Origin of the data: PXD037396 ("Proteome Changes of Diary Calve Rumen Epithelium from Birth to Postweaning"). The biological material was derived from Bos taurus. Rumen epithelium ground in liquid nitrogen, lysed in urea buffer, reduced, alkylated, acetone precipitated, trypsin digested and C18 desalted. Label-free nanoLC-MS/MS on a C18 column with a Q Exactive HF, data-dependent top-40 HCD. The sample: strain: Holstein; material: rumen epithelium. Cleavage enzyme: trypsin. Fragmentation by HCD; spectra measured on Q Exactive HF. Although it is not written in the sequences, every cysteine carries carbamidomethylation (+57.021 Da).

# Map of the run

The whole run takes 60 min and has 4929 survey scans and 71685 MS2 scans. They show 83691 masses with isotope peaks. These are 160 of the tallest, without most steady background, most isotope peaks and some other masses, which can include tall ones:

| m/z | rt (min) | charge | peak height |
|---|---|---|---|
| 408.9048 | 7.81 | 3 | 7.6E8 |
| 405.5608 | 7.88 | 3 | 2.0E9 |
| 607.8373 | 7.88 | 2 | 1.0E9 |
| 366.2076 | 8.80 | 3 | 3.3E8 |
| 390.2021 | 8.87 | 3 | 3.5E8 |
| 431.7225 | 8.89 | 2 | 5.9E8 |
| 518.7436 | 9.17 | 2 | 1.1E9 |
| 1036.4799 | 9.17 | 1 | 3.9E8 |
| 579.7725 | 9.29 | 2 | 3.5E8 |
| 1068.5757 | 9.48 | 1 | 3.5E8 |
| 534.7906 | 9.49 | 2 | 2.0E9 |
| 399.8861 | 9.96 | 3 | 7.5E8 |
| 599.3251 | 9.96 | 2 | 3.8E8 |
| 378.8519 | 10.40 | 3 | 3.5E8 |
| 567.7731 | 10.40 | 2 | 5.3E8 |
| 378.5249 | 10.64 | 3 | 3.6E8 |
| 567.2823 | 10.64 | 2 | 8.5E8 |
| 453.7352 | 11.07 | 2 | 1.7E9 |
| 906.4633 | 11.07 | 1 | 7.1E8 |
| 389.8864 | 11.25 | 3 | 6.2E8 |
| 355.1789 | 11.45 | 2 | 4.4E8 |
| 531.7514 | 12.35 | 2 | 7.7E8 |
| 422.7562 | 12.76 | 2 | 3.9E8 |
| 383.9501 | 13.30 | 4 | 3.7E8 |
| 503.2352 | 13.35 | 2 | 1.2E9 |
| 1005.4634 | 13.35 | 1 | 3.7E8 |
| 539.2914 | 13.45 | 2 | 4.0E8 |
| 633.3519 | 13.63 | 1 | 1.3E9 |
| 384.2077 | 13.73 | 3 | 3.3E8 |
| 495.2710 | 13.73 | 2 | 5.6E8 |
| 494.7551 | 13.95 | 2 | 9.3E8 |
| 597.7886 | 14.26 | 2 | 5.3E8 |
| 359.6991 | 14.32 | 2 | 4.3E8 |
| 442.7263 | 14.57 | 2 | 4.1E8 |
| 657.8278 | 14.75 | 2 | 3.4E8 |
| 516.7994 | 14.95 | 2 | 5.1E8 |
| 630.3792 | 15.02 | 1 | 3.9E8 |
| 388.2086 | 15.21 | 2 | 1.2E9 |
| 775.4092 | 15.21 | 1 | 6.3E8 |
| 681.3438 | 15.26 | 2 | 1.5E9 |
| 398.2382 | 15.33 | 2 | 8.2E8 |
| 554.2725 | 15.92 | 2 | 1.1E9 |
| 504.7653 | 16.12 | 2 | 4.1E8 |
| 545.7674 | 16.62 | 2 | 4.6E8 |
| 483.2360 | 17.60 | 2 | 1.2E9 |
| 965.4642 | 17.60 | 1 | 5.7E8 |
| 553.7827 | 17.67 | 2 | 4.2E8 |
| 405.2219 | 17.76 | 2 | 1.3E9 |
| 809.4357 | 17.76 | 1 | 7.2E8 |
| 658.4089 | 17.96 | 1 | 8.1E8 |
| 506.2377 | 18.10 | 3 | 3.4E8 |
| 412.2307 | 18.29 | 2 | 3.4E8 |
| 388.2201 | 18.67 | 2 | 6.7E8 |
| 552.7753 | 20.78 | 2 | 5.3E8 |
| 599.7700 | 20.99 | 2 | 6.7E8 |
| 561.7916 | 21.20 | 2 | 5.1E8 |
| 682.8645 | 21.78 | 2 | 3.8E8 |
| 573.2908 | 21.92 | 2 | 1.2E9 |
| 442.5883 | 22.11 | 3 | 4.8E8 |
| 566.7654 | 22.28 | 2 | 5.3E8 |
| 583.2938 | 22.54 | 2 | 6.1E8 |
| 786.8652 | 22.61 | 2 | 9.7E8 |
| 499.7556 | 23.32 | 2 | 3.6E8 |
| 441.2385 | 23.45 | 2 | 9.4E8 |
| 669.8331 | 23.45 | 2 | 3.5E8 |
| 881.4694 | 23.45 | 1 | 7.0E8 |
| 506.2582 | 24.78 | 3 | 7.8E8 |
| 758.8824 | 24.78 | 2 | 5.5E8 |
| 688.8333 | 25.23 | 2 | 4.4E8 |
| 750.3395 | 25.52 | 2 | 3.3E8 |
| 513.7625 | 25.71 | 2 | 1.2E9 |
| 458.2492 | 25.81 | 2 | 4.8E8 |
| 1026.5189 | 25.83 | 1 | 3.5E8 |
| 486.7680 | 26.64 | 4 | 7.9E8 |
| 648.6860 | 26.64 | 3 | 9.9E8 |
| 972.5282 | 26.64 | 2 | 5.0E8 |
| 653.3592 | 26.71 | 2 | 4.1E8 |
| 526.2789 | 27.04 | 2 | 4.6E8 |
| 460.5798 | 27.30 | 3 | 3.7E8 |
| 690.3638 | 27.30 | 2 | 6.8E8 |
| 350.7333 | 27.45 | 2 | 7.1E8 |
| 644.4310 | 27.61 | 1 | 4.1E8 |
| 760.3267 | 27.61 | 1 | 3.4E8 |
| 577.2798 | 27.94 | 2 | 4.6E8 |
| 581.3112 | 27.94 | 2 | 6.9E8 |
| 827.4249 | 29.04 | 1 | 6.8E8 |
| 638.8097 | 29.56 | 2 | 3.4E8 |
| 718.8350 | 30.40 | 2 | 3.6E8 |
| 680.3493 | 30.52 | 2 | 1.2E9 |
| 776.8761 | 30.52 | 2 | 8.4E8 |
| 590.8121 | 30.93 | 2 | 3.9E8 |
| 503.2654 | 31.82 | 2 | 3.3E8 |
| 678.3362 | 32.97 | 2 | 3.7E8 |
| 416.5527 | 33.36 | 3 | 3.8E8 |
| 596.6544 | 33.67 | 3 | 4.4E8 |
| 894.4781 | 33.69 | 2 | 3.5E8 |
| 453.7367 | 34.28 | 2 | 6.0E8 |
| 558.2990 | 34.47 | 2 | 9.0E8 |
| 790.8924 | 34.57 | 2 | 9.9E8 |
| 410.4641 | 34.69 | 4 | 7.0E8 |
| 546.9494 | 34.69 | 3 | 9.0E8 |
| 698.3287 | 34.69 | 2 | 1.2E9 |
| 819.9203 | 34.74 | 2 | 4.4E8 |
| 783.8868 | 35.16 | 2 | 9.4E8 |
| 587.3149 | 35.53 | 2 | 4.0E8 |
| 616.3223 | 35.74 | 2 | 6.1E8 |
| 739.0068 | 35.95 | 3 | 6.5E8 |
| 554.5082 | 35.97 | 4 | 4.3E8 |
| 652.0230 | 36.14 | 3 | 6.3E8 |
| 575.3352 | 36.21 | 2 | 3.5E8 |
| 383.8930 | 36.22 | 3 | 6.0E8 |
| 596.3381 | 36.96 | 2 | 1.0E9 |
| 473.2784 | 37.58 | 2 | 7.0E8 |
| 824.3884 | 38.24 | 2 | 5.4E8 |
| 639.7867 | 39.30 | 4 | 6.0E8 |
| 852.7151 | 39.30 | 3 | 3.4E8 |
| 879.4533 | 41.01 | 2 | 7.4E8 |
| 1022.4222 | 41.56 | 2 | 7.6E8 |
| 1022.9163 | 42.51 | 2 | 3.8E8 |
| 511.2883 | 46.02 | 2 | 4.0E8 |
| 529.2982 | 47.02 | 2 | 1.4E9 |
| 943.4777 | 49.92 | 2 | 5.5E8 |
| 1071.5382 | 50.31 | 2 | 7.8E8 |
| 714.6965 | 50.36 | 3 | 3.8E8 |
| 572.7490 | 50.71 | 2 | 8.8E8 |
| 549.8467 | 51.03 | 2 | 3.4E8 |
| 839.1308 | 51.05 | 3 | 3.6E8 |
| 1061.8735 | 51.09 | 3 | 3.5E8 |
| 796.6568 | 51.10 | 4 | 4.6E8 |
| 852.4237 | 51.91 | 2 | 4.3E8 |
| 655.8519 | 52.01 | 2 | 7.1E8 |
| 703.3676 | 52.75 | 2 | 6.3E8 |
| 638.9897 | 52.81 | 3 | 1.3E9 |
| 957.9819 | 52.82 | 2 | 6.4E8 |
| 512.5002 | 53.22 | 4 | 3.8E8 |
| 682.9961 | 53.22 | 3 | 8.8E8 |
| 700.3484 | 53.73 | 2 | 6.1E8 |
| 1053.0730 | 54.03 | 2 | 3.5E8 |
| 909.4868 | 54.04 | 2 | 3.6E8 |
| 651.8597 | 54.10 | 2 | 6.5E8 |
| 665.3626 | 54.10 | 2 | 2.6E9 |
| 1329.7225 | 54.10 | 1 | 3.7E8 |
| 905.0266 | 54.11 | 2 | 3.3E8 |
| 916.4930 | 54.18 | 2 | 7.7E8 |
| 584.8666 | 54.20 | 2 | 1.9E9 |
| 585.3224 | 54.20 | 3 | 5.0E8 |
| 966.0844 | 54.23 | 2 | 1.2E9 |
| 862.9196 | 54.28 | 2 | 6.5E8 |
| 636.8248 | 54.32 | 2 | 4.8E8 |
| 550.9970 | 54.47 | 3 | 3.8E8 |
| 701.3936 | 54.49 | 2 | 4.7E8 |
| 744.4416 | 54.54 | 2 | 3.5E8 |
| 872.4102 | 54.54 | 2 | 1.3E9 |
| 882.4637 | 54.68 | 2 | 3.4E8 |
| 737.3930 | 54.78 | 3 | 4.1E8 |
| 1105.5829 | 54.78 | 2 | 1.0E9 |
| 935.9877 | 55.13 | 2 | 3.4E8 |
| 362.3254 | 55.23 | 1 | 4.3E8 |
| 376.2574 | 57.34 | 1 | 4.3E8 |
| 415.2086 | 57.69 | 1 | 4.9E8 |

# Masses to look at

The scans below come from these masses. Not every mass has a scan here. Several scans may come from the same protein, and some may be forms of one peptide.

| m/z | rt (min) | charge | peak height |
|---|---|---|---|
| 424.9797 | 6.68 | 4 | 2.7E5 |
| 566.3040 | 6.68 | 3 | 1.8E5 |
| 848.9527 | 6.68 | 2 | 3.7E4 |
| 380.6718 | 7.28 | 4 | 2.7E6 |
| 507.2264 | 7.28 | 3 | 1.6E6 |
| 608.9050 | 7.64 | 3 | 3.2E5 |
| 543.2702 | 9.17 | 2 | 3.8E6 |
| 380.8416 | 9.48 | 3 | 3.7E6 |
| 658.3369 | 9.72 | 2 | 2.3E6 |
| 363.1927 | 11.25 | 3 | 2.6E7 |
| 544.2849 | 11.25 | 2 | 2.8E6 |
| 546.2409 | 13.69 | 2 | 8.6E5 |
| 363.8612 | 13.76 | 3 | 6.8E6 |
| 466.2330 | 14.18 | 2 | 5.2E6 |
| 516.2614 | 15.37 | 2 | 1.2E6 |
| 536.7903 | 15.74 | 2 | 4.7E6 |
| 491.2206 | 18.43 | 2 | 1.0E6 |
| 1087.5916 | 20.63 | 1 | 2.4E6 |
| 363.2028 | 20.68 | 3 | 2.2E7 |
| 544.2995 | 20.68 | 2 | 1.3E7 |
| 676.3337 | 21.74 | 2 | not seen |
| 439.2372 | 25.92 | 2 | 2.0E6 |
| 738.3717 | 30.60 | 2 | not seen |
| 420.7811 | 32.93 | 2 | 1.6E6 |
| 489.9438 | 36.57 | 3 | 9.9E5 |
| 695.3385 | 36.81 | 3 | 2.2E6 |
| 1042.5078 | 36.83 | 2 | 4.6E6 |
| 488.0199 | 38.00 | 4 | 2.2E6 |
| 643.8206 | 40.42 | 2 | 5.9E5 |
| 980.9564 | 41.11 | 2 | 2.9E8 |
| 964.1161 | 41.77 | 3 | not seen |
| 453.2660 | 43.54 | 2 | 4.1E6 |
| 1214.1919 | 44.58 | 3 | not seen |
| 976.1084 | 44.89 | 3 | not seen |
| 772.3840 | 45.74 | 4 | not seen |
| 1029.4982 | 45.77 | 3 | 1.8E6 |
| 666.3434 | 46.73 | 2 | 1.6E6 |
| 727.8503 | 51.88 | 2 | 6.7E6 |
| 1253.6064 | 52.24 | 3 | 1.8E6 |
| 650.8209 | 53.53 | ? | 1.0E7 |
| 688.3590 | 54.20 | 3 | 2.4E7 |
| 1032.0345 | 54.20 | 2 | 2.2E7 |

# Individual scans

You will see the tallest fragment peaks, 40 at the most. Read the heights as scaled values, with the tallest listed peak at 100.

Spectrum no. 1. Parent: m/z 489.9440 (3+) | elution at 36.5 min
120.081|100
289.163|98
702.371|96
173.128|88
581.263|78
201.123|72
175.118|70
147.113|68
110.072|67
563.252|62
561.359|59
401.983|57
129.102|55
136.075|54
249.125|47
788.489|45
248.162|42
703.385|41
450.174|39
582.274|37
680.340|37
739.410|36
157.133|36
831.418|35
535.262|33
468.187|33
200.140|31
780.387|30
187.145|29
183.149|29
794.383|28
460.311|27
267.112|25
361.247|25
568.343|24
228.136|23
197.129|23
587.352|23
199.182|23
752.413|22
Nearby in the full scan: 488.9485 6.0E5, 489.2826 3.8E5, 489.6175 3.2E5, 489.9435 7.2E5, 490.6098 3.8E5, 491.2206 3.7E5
Rank 1: EHGGSIVNITVLTK - 0.99
Source protein: Peroxisomal trans-2-enoyl-CoA reductase (PECR, A0AAA9TJG9)
Peak annotations: 110.072 [imm(H)]; 129.102 [y1-H2O]; 147.113 [y1]; 248.162 [y2]; 267.112 [b2]; 361.247 [y3]; 450.174 [b5-H2O]; 460.311 [y4]; 468.187 [b5]; 561.359 [y5]; 563.252 [b6-H2O]; 581.263 [b6]; 680.340 [b7]; 788.489 [y7]; 794.383 [b8]

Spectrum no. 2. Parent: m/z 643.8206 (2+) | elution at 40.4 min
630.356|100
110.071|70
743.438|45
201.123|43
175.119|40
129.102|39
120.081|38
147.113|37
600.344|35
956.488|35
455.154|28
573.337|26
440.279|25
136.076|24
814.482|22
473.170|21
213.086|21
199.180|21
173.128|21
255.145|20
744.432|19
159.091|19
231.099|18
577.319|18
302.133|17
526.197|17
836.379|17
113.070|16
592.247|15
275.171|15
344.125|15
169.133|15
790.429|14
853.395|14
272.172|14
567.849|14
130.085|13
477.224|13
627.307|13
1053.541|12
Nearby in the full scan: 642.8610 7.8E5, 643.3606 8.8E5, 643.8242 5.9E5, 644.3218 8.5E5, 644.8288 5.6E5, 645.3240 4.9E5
Rank 1: (pyro)-QMTEALGPSTIR - 0.99
Source protein: Major vault protein (MVP, Q3SYU9)
Peak annotations: 175.119 [y1]; 302.133 [TEA internal]; 344.125 [b3]; 455.154 [b4-H2O]; 473.170 [b4]; 526.197 [b5-H2O]; 573.337 [y5]; 630.356 [y6]; 743.438 [y7]; 814.482 [y8]

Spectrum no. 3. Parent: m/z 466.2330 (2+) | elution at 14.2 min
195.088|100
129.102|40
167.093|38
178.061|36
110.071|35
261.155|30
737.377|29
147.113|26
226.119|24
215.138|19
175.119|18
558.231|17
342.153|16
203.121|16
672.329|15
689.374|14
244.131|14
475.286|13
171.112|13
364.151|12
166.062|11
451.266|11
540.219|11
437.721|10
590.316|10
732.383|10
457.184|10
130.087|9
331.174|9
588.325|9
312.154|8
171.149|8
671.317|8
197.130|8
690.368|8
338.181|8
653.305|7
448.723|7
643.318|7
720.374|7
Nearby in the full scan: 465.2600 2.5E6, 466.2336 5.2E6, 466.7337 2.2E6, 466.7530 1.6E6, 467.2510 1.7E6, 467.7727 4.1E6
Rank 1: GHFDTLNK - 0.99
Source protein: Protein S100-A12 (S100A12, P79105)
Peak annotations: 110.071 [imm(H)]; 129.102 [y1-H2O]; 130.087 [y1-NH3]; 147.113 [y1]; 167.093 [a2]; 195.088 [b2]; 197.130 [TL-H2O internal]; 215.138 [TL internal]; 244.131 [y2-NH3]; 261.155 [y2]; 342.153 [b3]; 364.151 [FDT internal]; 437.721 [y7²⁺]; 457.184 [b4]; 475.286 [y4]; 540.219 [b5-H2O]; 558.231 [b5]; 590.316 [y5]; 643.318 [a6]; 653.305 [b6-H2O]; 671.317 [b6]; 737.377 [y6]

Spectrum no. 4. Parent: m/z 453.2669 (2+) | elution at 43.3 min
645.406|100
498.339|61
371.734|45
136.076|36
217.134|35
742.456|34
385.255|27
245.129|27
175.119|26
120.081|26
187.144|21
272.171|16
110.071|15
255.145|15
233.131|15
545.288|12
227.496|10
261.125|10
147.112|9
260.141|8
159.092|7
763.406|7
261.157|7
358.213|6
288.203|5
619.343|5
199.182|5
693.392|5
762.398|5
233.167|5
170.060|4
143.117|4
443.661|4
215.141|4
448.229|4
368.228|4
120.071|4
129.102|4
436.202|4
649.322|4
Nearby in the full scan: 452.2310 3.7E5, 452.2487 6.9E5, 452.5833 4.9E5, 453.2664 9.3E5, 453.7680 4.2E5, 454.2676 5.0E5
Rank 1: YPFILPR - 0.99
Source protein: PUA domain-containing protein (LOC515358, A0AAA9SNR2)
Peak annotations: 120.081 [imm(F)]; 136.076 [imm(Y)]; 175.119 [y1]; 217.134 [PF-CO internal]; 233.131 [a2]; 233.167 [FI-CO internal]; 245.129 [PF internal]; 255.145 [y2-NH3]; 261.125 [b2]; 261.157 [FI internal]; 272.171 [y2]; 358.213 [PFI internal]; 368.228 [y3-NH3]; 371.734 [y6²⁺]; 385.255 [y3]; 498.339 [y4]; 645.406 [y5]; 742.456 [y6]

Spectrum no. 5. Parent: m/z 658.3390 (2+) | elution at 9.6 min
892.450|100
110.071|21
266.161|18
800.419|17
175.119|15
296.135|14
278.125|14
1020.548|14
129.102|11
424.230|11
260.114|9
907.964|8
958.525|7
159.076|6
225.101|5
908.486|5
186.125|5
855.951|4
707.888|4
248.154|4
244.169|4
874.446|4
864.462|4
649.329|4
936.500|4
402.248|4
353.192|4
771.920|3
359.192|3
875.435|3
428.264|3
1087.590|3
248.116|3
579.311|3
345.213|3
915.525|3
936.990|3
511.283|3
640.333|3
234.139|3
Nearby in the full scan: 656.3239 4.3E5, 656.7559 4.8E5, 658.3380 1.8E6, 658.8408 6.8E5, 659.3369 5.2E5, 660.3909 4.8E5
Rank 1: ASHKPTYENLR - 0.98
Source protein: ADP-ribose glycohydrolase OARD1 (OARD1, Q1LZ74)
Peak annotations: 110.071 [imm(H)]; 159.076 [b2]; 175.119 [y1]; 266.161 [HK internal]; 278.125 [b3-H2O]; 296.135 [b3]; 353.192 [SHK internal]; 402.248 [y3]; 424.230 [b4]; 579.311 [y9²⁺]; 874.446 [y7-H2O]; 892.450 [y7]; 1020.548 [y8]

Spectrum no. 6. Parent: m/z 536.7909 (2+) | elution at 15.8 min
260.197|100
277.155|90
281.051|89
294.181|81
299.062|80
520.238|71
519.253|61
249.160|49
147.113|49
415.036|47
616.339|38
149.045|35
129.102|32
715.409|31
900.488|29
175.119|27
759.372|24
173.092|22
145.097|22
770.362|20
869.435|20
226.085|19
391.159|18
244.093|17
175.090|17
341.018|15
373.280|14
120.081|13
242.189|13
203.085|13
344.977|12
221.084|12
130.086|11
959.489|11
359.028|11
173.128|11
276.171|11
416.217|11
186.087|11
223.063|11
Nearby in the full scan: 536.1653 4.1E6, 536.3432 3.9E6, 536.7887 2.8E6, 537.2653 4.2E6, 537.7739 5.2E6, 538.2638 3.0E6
Rank 1: TAGQVAEQLR - 0.90
Source protein: Laminin subunit beta 3 (LAMB3, F1MMK1)
Peak annotations: 145.097 [a2]; 173.092 [b2]; 175.119 [y1]; 616.339 [y5]; 715.409 [y6]; 900.488 [y8]

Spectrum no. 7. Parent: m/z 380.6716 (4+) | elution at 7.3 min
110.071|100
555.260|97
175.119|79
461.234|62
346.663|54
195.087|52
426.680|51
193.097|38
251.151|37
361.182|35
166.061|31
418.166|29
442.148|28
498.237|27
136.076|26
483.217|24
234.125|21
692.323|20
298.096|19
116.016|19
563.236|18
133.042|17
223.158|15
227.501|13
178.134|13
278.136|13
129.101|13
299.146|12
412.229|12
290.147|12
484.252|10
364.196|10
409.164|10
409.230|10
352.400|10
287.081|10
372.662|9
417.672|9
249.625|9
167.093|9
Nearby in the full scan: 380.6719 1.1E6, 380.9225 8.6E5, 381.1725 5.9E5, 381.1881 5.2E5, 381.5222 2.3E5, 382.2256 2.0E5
Rank 1: LHGSCLCHGHADR - 0.99
Source protein: Laminin subunit beta 3 (LAMB3, F1MMK1)
Peak annotations: 110.071 [imm(H)]; 133.042 [imm(C(cam))]; 167.093 [HG-CO internal]; 175.119 [y1]; 195.087 [HG internal]; 223.158 [a2]; 249.625 [y4²⁺]; 251.151 [b2]; 278.136 [y5²⁺]; 290.147 [y2]; 298.096 [CH internal]; 346.663 [y6²⁺]; 352.400 [y12⁴⁺]; 361.182 [y3]; 417.672 [y7-H2O²⁺]; 418.166 [y7-NH3²⁺]; 426.680 [y7²⁺]; 442.148 [HGSC internal]; 483.217 [b8²⁺]; 498.237 [y4]; 555.260 [y5]; 563.236 [y9²⁺]; 692.323 [y6]

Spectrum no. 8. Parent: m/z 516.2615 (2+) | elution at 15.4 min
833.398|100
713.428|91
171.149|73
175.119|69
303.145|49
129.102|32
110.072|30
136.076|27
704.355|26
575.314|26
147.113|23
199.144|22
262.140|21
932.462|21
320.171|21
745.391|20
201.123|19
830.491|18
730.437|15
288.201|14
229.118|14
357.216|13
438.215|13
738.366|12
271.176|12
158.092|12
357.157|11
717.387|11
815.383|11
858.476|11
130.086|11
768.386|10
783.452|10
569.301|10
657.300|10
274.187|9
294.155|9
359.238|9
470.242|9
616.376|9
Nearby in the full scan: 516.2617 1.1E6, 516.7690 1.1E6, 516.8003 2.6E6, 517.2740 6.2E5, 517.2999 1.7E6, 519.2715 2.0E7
Rank 1: VGHFDTLN(deam)K - 0.99
Source protein: Protein S100-A12 (S100A12, P79105)
Peak annotations: 110.072 [imm(H)]; 129.102 [a2]; 130.086 [y1-NH3]; 147.113 [y1]; 262.140 [y2]; 294.155 [b3]; 357.216 [y3-H2O]; 438.215 [y7²⁺]; 657.300 [b6]; 738.366 [y6]; 932.462 [y8]

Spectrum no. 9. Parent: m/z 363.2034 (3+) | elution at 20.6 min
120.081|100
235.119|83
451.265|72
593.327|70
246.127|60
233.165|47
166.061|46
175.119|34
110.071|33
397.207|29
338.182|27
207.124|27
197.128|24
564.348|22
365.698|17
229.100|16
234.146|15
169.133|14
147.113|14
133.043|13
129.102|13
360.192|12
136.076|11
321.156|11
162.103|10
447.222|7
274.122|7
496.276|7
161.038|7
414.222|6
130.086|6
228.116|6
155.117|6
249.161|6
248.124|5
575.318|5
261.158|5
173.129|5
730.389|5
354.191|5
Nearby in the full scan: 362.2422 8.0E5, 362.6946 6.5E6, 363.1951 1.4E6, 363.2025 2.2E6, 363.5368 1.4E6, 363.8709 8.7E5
Rank 1: FLPHPVYSK - 0.99
Source protein: Glutathione S-transferase (LOC783879, F6QEM8)
Peak annotations: 110.071 [imm(H)]; 120.081 [imm(F)]; 129.102 [y1-H2O]; 130.086 [y1-NH3]; 136.076 [imm(Y)]; 147.113 [y1]; 169.133 [PV-CO internal]; 197.128 [PV internal]; 207.124 [PH-CO internal]; 233.165 [a2]; 234.146 [y2]; 235.119 [PH internal]; 261.158 [b2]; 360.192 [PVY internal]; 365.698 [y6²⁺]; 397.207 [y3]; 414.222 [y7²⁺]; 447.222 [PVYS internal]; 496.276 [y4]; 575.318 [y5-H2O]; 593.327 [y5]; 730.389 [y6]

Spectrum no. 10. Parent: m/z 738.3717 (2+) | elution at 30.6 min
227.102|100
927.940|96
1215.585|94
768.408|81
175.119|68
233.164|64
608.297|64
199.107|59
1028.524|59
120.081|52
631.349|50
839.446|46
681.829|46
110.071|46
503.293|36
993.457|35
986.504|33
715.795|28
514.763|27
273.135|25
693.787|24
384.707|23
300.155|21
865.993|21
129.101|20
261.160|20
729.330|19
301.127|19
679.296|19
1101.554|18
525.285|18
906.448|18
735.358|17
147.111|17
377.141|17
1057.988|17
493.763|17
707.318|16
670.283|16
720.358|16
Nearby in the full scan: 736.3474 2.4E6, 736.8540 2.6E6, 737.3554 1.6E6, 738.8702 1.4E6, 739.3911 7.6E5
Rank 1: LFGGDFAHQASVAR - 0.99
Source protein: Tripeptidyl-peptidase 1 (TPP1, Q0V8B6)
Peak annotations: 110.071 [imm(H)]; 120.081 [imm(F)]; 175.119 [y1]; 233.164 [a2]; 261.160 [b2]; 384.707 [y7²⁺]; 493.763 [y9²⁺]; 503.293 [y5]; 608.297 [y12²⁺]; 631.349 [y6]; 681.829 [y13²⁺]; 768.408 [y7]; 839.446 [y8]; 986.504 [y9]; 1101.554 [y10]; 1215.585 [y12]

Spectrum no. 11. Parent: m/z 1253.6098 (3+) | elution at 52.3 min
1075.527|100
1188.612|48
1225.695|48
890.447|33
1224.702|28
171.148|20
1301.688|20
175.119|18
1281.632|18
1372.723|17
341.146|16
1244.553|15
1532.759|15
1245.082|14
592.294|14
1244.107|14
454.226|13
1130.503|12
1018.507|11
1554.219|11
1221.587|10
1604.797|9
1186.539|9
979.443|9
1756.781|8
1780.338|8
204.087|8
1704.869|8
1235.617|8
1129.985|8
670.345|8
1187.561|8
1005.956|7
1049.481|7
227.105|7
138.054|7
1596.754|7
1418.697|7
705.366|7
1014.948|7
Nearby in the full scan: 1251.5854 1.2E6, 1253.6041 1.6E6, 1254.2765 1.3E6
Rank 1: VVPENLGLQEGTHELCYNTACALIGQGQLSQAMR selected as M+1 - 0.75; alternatively VVPENLGLQEGTHELCYN(deam)TACALIGQGQLSQAMR - 0.10
Source protein: Signal recognition particle subunit SRP72 (SRP72, E1BB38)
Peak annotations for the first candidate: 171.148 [a2]; 175.119 [y1]; 341.146 [PEN internal]; 454.226 [PENL internal]; 592.294 [y5]; 705.366 [y6]; 890.447 [y8]; 1018.507 [y9]; 1075.527 [y10]; 1188.612 [y11]; 1301.688 [y12]; 1372.723 [y13]; 1532.759 [y14]; 1704.869 [y16]; 1780.338 [y32²⁺]

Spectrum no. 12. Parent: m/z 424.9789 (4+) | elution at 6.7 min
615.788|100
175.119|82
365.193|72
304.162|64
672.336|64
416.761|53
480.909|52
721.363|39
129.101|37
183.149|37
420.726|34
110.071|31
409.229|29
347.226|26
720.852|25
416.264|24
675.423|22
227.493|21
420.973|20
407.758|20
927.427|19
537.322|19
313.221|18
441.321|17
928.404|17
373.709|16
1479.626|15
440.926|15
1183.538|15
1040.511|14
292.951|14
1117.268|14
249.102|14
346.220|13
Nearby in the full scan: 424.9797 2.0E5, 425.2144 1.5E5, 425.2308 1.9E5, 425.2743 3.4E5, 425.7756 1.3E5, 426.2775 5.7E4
Rank 1: KKPLGERPKDEDER - 0.85
Source protein: La-related protein 7 (LARP7, A0A3Q1LP50)
Peak annotations: 129.101 [b2²⁺]; 175.119 [y1]; 304.162 [y2]; 420.726 [prec-NH3⁴⁺]; 420.973 [prec-NH3⁴⁺ iso1]; 480.909 [y12³⁺]; 615.788 [y10²⁺]; 672.336 [y11²⁺]; 720.852 [y12²⁺]

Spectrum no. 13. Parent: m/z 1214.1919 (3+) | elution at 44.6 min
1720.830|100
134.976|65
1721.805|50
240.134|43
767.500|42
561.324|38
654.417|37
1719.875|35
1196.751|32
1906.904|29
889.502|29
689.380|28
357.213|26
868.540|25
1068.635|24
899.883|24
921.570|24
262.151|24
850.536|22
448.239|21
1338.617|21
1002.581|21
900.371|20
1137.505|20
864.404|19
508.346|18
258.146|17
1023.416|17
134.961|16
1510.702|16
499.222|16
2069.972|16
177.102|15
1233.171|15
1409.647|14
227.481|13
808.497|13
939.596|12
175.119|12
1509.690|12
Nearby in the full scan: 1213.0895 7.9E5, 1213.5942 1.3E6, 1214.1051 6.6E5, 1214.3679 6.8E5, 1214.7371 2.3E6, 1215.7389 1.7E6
Rank 1: unknown

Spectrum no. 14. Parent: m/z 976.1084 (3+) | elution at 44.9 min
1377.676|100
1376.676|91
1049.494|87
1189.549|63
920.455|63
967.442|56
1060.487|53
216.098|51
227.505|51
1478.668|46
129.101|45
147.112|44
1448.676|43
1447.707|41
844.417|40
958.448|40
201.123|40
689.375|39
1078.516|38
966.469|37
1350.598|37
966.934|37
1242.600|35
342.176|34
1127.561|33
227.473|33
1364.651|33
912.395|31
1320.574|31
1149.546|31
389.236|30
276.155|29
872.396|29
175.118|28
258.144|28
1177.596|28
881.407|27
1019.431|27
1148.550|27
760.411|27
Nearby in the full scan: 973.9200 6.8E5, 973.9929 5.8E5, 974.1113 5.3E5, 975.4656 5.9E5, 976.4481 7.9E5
Rank 1: AVIKN(deam)ADMSEEMQQDSVECATQALEK - 0.90
Source protein: Dynein light chain 1, cytoplasmic (DYNLL1, P61285)
Peak annotations: 129.101 [y1-H2O]; 147.112 [y1]; 258.144 [y2-H2O]; 276.155 [y2]; 389.236 [y3]; 689.375 [y6]; 760.411 [y7]; 844.417 [b8]; 920.455 [y8]; 1049.494 [y9]; 1060.487 [b10]; 1148.550 [y10]; 1149.546 [y10 iso1]; 1189.549 [b11]; 1320.574 [b12]; 1350.598 [y12]; 1478.668 [y13]

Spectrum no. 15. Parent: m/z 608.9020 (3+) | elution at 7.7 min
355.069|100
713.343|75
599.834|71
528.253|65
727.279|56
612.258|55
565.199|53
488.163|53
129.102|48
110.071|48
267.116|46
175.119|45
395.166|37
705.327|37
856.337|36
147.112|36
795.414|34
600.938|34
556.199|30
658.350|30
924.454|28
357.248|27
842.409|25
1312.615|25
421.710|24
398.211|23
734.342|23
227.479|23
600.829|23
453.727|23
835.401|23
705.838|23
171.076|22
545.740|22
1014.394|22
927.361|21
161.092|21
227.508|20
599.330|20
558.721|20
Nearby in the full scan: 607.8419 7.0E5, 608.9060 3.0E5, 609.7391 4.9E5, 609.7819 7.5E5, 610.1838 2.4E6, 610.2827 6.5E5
Rank 1: STHTHSCSAEDCYNR - 0.90
Source protein: Shiftless antiviral inhibitor of ribosomal frameshifting protein homolog (SHFL, Q32L09)
Peak annotations: 110.071 [imm(H)]; 161.092 [a2]; 171.076 [b2-H2O]; 175.119 [y1]; 612.258 [y4]; 727.279 [y5]; 856.337 [y6]; 927.361 [y7]; 1014.394 [y8]

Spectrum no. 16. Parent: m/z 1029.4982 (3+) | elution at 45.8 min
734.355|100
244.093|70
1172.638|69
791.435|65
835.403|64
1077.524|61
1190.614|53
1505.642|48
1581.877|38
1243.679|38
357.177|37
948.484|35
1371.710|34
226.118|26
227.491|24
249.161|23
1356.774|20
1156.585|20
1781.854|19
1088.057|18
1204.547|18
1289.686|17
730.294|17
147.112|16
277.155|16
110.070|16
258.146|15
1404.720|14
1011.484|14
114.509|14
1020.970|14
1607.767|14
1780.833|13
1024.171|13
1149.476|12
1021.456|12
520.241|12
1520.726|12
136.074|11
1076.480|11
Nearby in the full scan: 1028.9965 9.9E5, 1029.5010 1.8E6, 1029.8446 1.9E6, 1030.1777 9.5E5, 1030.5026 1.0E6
Rank 1: DQLYQQHYQWDPQLAPTRPQGLFEK - 0.90
Source protein: Family with sequence similarity 83 member H (FAM83H, A0A3Q1M4P9)
Peak annotations: 110.070 [imm(H)]; 136.074 [imm(Y)]; 147.112 [y1]; 226.118 [PQ internal]; 244.093 [b2]; 249.161 [LY-CO internal]; 258.146 [y2-H2O]; 277.155 [LY internal]; 357.177 [b3]; 520.241 [b4]; 791.435 [y14²⁺]; 948.484 [y23³⁺]; 1076.480 [b8]; 1172.638 [y10]; 1204.547 [b9]; 1243.679 [y11]; 1356.774 [y12]; 1505.642 [b11]; 1581.877 [y14]

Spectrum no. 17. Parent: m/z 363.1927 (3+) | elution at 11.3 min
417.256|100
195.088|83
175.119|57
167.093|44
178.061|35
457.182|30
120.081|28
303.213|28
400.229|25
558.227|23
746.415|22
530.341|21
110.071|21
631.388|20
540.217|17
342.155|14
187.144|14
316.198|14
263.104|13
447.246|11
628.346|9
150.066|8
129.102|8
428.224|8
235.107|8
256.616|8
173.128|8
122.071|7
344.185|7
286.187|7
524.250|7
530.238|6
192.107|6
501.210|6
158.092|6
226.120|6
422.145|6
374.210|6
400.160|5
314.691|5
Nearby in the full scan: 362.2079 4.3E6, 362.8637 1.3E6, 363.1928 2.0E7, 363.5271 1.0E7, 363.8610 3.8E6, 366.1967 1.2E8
Against scan 3, this peptide measures about 156.10 Da heavier. Shared peaks include that scan's b2, b3, b4 and b5. Moved by the same mass: that scan's y1 to 303.213 (y2 here), y2 to 417.256 (y3 here), y4 to 631.388 (y5 here), y5 to 746.415 (y6 here).
Rank 1: GHFDTLNKR - 0.99
Source protein: Protein S100-A12 (S100A12, P79105)
Peak annotations: 110.071 [imm(H)]; 120.081 [imm(F)]; 158.092 [y1-NH3]; 167.093 [a2]; 175.119 [y1]; 195.088 [b2]; 235.107 [FD-CO internal]; 263.104 [FD internal]; 286.187 [y2-NH3]; 303.213 [y2]; 316.198 [y5²⁺]; 342.155 [b3]; 344.185 [y8³⁺]; 400.160 [HFD internal]; 400.229 [y3-NH3]; 417.256 [y3]; 447.246 [y7²⁺]; 457.182 [b4]; 501.210 [HFDT internal]; 530.238 [a5]; 530.341 [y4]; 540.217 [b5-H2O]; 558.227 [b5]; 631.388 [y5]; 746.415 [y6]

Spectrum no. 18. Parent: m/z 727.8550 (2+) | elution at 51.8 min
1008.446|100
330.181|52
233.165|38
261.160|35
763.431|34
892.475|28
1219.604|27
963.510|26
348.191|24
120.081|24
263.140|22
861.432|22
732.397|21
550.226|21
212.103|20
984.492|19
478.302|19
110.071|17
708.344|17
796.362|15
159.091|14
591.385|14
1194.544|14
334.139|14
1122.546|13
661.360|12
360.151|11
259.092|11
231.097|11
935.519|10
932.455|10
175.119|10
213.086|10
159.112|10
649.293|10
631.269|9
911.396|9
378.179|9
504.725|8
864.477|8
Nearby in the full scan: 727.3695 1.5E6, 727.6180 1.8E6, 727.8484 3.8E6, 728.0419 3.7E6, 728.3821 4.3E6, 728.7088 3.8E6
Rank 1: LFSVPDFVGDACK - 0.99
Source protein: Major vault protein (MVP, Q3SYU9)
Peak annotations: 120.081 [imm(F)]; 213.086 [PD internal]; 233.165 [a2]; 261.160 [b2]; 330.181 [b3-H2O]; 348.191 [b3]; 360.151 [PDF internal]; 378.179 [y3]; 504.725 [y9²⁺]; 550.226 [y5]; 631.269 [PDFVGD internal]; 649.293 [y6]; 796.362 [y7]; 911.396 [y8]; 1008.446 [y9]; 1194.544 [y11]

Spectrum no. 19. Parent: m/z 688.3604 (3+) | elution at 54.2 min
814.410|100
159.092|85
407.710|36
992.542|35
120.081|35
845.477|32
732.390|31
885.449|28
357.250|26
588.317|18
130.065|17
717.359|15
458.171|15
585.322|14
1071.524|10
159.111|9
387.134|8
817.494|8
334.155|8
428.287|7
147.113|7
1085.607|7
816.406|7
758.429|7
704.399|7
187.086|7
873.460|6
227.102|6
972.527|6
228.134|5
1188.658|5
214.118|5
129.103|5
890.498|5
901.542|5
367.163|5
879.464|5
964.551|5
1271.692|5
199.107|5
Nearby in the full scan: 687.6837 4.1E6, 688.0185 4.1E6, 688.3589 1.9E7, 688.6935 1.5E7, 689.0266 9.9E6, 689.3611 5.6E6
Rank 1: KEDLVFIFWAPECAPLK - 0.99
Source protein: Cofilin-1 (CFL1, Q5E9F7)
Peak annotations: 120.081 [imm(F)]; 129.103 [y1-H2O]; 147.113 [y1]; 159.092 [imm(W)]; 187.086 [b3²⁺]; 199.107 [PE-CO internal]; 227.102 [PE internal]; 334.155 [FW internal]; 357.250 [y3]; 387.134 [PEC internal]; 407.710 [y7²⁺]; 428.287 [y4]; 458.171 [APEC internal]; 585.322 [b5]; 588.317 [y5]; 704.399 [a6]; 717.359 [y6]; 732.390 [b6]; 814.410 [y7]; 845.477 [b7]; 885.449 [y8]; 964.551 [a8]; 992.542 [b8]; 1071.524 [y9]

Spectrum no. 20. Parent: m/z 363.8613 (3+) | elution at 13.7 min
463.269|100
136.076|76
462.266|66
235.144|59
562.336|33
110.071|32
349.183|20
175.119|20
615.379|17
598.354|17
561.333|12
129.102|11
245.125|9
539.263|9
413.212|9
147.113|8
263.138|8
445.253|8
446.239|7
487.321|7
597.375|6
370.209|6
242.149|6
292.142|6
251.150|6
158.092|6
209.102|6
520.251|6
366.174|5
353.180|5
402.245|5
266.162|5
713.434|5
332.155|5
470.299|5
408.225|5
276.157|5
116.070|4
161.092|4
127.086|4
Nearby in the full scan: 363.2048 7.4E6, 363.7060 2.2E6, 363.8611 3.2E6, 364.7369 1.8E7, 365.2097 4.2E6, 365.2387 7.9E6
Rank 1: no confident match

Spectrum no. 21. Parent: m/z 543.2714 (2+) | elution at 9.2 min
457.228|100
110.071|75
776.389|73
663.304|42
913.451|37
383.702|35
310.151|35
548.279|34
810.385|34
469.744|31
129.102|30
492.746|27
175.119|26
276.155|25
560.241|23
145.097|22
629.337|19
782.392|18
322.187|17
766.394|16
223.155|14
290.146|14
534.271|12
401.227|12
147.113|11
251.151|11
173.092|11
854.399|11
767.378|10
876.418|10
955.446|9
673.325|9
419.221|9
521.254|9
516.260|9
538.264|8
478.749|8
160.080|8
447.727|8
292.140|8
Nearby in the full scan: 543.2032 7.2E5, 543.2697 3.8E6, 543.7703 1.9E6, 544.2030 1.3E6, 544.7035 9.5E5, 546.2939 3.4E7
Rank 1: TAHIDIHKE plus a sodium ion in place of a proton (+21.982 Da), site not determined - 0.90
Source protein: Protein S100-A12 (S100A12, P79105)
Peak annotations: 110.071 [imm(H)]; 145.097 [a2]; 173.092 [b2]; 223.155 [HI-CO internal]; 251.151 [HI internal]; 276.155 [y2]; 292.140 [b3-H2O]; 310.151 [b3]; 322.187 [AHI internal]; 457.228 [y7²⁺]; 469.744 [b8²⁺]; 492.746 [y8²⁺]; 560.241 [b5]; 663.304 [y5]; 673.325 [b6]; 776.389 [y6]; 782.392 [a7]; 810.385 [b7]; 913.451 [y7]

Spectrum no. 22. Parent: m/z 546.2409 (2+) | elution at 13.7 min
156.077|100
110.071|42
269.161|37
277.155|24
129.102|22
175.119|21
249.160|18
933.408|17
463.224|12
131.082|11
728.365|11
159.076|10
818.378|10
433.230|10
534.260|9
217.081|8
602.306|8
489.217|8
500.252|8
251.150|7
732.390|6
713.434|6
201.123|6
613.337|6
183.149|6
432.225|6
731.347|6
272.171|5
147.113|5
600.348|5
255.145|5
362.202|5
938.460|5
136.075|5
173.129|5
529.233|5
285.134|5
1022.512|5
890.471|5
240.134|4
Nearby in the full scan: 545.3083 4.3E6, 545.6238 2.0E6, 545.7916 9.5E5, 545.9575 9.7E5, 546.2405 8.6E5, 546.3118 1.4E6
Rank 1: SADSELCGPR - 0.99
Source protein: Protein HP-25 homolog 1 (Q2KIX7)
Peak annotations: 131.082 [a2]; 159.076 [b2]; 175.119 [y1]; 255.145 [y2-NH3]; 272.171 [y2]; 489.217 [y4]; 602.306 [y5]; 731.347 [y6]; 818.378 [y7]; 933.408 [y8]

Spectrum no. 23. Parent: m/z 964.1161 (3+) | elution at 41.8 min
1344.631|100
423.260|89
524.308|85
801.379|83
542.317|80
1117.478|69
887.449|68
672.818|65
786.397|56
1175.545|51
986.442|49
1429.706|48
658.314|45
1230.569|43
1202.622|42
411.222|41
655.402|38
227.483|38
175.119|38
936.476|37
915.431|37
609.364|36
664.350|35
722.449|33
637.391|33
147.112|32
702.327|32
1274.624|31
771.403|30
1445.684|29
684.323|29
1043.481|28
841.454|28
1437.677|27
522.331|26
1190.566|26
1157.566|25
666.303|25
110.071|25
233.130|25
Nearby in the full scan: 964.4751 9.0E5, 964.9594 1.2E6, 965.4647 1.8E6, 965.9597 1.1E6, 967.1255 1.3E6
Rank 1: SSQHSLCSVMIVDTPGFQNPEQGGSAR selected as M+1 - 0.90
Source protein: Unconventional myosin-XVIIIa (MYO18A, A0AAA9S813)
Peak annotations: 110.071 [imm(H)]; 175.119 [y1]; 672.818 [y13²⁺]; 801.379 [y8]; 915.431 [y9]; 986.442 [b9]; 1043.481 [y10]; 1117.478 [b10]; 1190.566 [y11]; 1230.569 [b11]; 1344.631 [y13]; 1445.684 [y14]

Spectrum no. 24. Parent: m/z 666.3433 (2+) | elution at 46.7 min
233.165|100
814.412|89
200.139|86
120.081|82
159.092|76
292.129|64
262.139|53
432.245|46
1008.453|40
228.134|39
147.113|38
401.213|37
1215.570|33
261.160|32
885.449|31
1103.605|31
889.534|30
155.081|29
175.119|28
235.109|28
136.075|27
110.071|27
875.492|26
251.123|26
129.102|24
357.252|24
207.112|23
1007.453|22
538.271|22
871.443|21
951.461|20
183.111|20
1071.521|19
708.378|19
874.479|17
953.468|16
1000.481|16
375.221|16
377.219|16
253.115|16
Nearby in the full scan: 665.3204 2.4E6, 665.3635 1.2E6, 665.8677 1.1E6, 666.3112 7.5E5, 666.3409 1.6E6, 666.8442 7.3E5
Relative to scan 19, this peptide measures about 731.39 Da lighter. Recurring here: scan 19's y1, y3, y7, y8 and y9. Shifted by that mass: scan 19's b8 to 261.160 (b2 here).
Rank 1: IFWAPECAPLK - 0.99
Source protein: Cofilin-1 (CFL1, Q5E9F7)
Peak annotations: 120.081 [imm(F)]; 129.102 [y1-H2O]; 147.113 [y1]; 159.092 [imm(W)]; 233.165 [a2]; 261.160 [b2]; 357.252 [y3]; 814.412 [y7]; 885.449 [y8]; 1071.521 [y9]

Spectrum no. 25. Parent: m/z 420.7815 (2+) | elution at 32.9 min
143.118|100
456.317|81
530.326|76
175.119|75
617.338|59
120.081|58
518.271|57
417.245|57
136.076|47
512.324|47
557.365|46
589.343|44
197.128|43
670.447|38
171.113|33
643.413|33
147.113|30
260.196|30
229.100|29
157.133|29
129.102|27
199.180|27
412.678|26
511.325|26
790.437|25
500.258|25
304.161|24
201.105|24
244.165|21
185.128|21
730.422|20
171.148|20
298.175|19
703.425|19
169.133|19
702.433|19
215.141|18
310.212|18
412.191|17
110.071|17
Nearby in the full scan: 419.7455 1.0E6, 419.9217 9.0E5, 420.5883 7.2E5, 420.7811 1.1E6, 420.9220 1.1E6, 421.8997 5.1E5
Rank 1: GLITPVIK - 0.99
Source protein: Pyruvate dehydrogenase protein X component (PDHX, P22439)
Peak annotations: 129.102 [y1-H2O]; 143.118 [a2]; 147.113 [y1]; 171.113 [b2]; 260.196 [y2]; 298.175 [TPV internal]; 310.212 [PVI internal]; 456.317 [y4]; 557.365 [y5]; 670.447 [y6]

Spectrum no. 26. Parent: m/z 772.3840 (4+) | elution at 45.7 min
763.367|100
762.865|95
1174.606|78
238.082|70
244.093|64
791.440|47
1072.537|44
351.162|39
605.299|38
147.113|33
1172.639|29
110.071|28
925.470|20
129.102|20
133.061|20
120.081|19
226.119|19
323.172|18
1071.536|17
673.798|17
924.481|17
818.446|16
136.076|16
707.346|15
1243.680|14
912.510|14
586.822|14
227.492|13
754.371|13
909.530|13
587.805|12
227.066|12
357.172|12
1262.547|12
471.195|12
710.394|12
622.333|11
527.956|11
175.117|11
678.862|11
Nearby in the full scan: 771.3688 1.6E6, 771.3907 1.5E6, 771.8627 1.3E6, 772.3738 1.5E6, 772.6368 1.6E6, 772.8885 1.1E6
The same neutral mass as scan 16, in a different charge state and at about the same time. The peaks in common include that scan's b2, b3, y1, y10, y11 and y14²⁺.
Rank 1: DQLYQQHYQWDPQLAPTRPQGLFEK - 0.90
Source protein: Family with sequence similarity 83 member H (FAM83H, A0A3Q1M4P9)
Peak annotations: 110.071 [imm(H)]; 120.081 [imm(F)]; 129.102 [y1-H2O]; 136.076 [imm(Y)]; 147.113 [y1]; 227.066 [b2-NH3]; 244.093 [b2]; 357.172 [b3]; 527.956 [y14³⁺]; 586.822 [y10²⁺]; 622.333 [y11²⁺]; 791.440 [y14²⁺]; 818.446 [y7]; 1172.639 [y10]; 1243.680 [y11]

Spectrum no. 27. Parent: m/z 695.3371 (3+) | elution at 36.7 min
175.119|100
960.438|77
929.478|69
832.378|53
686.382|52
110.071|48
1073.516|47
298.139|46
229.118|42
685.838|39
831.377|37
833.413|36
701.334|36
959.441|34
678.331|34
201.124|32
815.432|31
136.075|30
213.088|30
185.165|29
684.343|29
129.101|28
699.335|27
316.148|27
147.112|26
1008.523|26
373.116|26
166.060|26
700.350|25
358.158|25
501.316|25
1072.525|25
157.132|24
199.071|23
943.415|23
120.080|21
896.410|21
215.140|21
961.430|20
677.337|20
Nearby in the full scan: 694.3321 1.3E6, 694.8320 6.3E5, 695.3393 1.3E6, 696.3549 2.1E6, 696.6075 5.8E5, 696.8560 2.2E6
Rank 1: VEEVNLPDCVNEGQVQVR - 0.90
Source protein: Prostaglandin reductase 2 (PTGR2, Q32L99)
Peak annotations: 175.119 [y1]; 201.124 [a2]; 229.118 [b2]; 358.158 [b3]; 373.116 [PDC internal]; 501.316 [y4]; 684.343 [b6]; 686.382 [y6]; 815.432 [y7]; 929.478 [y8]

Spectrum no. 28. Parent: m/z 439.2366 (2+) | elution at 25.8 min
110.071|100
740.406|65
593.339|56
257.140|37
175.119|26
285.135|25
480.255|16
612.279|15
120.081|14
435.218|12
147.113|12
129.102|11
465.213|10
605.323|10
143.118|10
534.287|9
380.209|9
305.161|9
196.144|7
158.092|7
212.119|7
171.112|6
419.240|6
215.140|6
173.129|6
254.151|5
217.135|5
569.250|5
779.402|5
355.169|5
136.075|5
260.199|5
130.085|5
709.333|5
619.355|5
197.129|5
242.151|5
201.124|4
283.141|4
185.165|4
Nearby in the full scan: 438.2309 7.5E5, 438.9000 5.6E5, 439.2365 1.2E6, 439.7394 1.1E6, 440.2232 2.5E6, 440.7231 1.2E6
Rank 1: HFLSAFR - 0.99
Source protein: Family with sequence similarity 83 member H (FAM83H, A0A3Q1M4P9)
Peak annotations: 110.071 [imm(H)]; 120.081 [imm(F)]; 158.092 [y1-NH3]; 173.129 [LS-CO internal]; 175.119 [y1]; 201.124 [LS internal]; 257.140 [a2]; 285.135 [b2]; 305.161 [y2-NH3]; 380.209 [b3-H2O]; 480.255 [y4]; 593.339 [y5]; 740.406 [y6]

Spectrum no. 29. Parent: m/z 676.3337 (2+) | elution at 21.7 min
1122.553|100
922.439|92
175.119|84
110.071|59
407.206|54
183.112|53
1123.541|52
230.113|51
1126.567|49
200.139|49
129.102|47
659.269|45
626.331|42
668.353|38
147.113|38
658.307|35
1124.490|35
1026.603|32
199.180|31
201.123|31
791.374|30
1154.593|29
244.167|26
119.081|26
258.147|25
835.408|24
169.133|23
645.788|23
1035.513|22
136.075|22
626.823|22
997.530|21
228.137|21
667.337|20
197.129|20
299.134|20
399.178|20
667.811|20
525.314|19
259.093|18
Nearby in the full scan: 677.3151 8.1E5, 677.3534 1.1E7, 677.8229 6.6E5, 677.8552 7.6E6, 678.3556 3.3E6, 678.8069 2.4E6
Rank 1: TQSISSNTNMLR - 0.90
Source protein: Cytoskeleton-associated protein 5 (CKAP5, A0AAA9T894)
Peak annotations: 175.119 [y1]; 230.113 [b2]; 299.134 [b3-H2O]; 835.408 [y7]; 922.439 [y8]; 1035.513 [y9]; 1122.553 [y10]

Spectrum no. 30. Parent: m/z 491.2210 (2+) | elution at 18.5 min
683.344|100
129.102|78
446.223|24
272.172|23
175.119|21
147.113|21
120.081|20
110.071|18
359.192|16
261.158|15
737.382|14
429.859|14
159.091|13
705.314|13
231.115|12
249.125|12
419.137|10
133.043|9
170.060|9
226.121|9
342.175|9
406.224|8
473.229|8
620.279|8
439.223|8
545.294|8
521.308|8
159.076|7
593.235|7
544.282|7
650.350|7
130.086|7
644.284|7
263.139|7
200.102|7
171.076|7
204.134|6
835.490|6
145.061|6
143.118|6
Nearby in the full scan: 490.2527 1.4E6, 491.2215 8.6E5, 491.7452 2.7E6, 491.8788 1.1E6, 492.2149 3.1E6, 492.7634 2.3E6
Rank 1: EFCVSPDK - 0.99
Source protein: Valine--tRNA ligase (VARS1, E1BLV6)
Peak annotations: 120.081 [imm(F)]; 129.102 [y1-H2O]; 130.086 [y1-NH3]; 133.043 [imm(C(cam))]; 147.113 [y1]; 249.125 [a2]; 359.192 [y3]; 419.137 [b3-H2O]; 446.223 [y4]; 545.294 [y5]; 705.314 [y6]

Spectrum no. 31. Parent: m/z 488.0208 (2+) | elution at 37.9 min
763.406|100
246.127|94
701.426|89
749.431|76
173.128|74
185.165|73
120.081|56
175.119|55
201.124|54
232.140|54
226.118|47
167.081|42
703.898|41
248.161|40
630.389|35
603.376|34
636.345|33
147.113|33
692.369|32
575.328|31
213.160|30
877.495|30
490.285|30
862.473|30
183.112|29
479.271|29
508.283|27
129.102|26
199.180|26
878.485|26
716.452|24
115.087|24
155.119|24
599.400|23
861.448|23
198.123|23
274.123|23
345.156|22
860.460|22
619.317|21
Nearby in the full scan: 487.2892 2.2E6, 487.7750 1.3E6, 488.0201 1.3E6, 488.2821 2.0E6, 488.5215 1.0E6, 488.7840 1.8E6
Rank 1: no peptide assigned

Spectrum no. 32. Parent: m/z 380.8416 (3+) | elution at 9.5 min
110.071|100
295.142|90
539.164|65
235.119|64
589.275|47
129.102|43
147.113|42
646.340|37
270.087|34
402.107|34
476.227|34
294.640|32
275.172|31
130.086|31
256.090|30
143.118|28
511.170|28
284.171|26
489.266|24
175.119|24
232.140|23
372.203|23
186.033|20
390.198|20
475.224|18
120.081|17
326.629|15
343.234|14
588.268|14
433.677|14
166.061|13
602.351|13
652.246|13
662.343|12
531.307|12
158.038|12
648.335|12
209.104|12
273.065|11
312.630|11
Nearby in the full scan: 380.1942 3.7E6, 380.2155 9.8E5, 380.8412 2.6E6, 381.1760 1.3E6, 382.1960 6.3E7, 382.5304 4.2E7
Rank 1: ESM(ox)HLHDGAK - 0.90
Source protein: Apolipoprotein L3-like (LOC515697, F6QSG5)
Peak annotations: 110.071 [imm(H)]; 129.102 [y1-H2O]; 130.086 [y1-NH3]; 147.113 [y1]; 275.172 [y3]; 390.198 [y4]; 433.677 [b7²⁺]

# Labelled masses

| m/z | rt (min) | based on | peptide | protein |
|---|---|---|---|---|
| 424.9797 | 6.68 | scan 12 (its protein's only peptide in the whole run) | KKPLGERPKDEDER | LARP7 (rests on one peptide) |
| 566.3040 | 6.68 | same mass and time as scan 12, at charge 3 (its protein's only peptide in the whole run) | KKPLGERPKDEDER | LARP7 (rests on one peptide) |
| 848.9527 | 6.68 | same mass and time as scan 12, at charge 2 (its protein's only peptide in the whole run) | KKPLGERPKDEDER | LARP7 (rests on one peptide) |
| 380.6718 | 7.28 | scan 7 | LHGSCLCHGHADR | LAMB3 |
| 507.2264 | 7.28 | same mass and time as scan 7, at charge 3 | LHGSCLCHGHADR | LAMB3 |
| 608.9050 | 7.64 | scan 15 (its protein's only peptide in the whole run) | STHTHSCSAEDCYNR | SHFL (rests on one peptide) |
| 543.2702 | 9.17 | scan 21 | TAHIDIHKE, carrying a sodium ion in place of a proton (+21.982 Da) at an undetermined site | S100A12 |
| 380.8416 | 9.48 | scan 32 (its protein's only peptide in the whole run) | ESM(ox)HLHDGAK | Apolipoprotein L3-like (F6QSG5) (rests on one peptide) |
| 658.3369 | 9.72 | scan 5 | ASHKPTYENLR | OARD1 |
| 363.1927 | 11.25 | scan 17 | GHFDTLNKR | S100A12 |
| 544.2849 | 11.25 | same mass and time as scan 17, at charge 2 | GHFDTLNKR | S100A12 |
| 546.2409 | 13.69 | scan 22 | SADSELCGPR | Protein HP-25 homolog 1 (Q2KIX7) |
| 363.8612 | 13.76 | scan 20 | no label | - |
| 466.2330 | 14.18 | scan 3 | GHFDTLNK | S100A12 |
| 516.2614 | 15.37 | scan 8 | VGHFDTLN(deam)K | S100A12 |
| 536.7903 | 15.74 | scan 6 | TAGQVAEQLR | LAMB3 |
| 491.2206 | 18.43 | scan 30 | EFCVSPDK | VARS1 |
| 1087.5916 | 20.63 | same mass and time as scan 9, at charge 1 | FLPHPVYSK | Glutathione S-transferase (F6QEM8) |
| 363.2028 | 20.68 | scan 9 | FLPHPVYSK | Glutathione S-transferase (F6QEM8) |
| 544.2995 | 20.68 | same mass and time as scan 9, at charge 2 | FLPHPVYSK | Glutathione S-transferase (F6QEM8) |
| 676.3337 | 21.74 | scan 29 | TQSISSNTNMLR | CKAP5 |
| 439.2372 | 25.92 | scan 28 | HFLSAFR | FAM83H |
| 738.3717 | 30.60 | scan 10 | LFGGDFAHQASVAR | TPP1 |
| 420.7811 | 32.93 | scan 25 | GLITPVIK | PDHX |
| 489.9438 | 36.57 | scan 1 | EHGGSIVNITVLTK | PECR |
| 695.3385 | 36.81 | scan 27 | VEEVNLPDCVNEGQVQVR | PTGR2 |
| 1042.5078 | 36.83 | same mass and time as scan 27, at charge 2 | VEEVNLPDCVNEGQVQVR | PTGR2 |
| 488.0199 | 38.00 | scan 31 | no label | - |
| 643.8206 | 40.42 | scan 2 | (pyro)-QMTEALGPSTIR | MVP |
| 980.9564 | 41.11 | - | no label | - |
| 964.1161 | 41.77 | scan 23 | SSQHSLCSVMIVDTPGFQNPEQGGSAR selected as M+1 | MYO18A |
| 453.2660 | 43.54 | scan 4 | YPFILPR | PUA domain-containing protein (A0AAA9SNR2) |
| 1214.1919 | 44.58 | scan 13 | no label | - |
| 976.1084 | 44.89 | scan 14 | AVIKN(deam)ADMSEEMQQDSVECATQALEK | DYNLL1 |
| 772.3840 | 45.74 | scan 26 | DQLYQQHYQWDPQLAPTRPQGLFEK | FAM83H |
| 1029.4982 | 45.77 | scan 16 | DQLYQQHYQWDPQLAPTRPQGLFEK | FAM83H |
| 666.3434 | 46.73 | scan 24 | IFWAPECAPLK | CFL1 |
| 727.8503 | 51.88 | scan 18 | LFSVPDFVGDACK | MVP |
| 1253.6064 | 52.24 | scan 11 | VVPENLGLQEGTHELCYNTACALIGQGQLSQAMR selected as M+1 (uncertain) | SRP72 |
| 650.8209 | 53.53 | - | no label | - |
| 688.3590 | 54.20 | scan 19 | KEDLVFIFWAPECAPLK | CFL1 |
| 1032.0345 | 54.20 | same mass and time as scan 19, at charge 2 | KEDLVFIFWAPECAPLK | CFL1 |

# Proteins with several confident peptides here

- Scans 2 and 18: 2 peptides of Major vault protein (MVP, Q3SYU9). These scans cover residues 561-573 and 797-808 of its 890 residues.
- Scans 3, 8, 17 and 21: 4 peptides of Protein S100-A12 (S100A12, P79105). These scans cover residues 22-31 and 84-92 of its 92 residues.
- Scans 6 and 7: 2 peptides of Laminin subunit beta 3 (LAMB3, F1MMK1). These scans cover residues 246-258 and 831-840 of its 1172 residues.
- Scans 16, 26 and 28: 2 peptides of Family with sequence similarity 83 member H (FAM83H, A0A3Q1M4P9). These scans cover residues 540-546 and 643-667 of its 1372 residues.
- Scans 19 and 24: 2 peptides of Cofilin-1 (CFL1, Q5E9F7). These scans cover residues 96-112 of its 166 residues.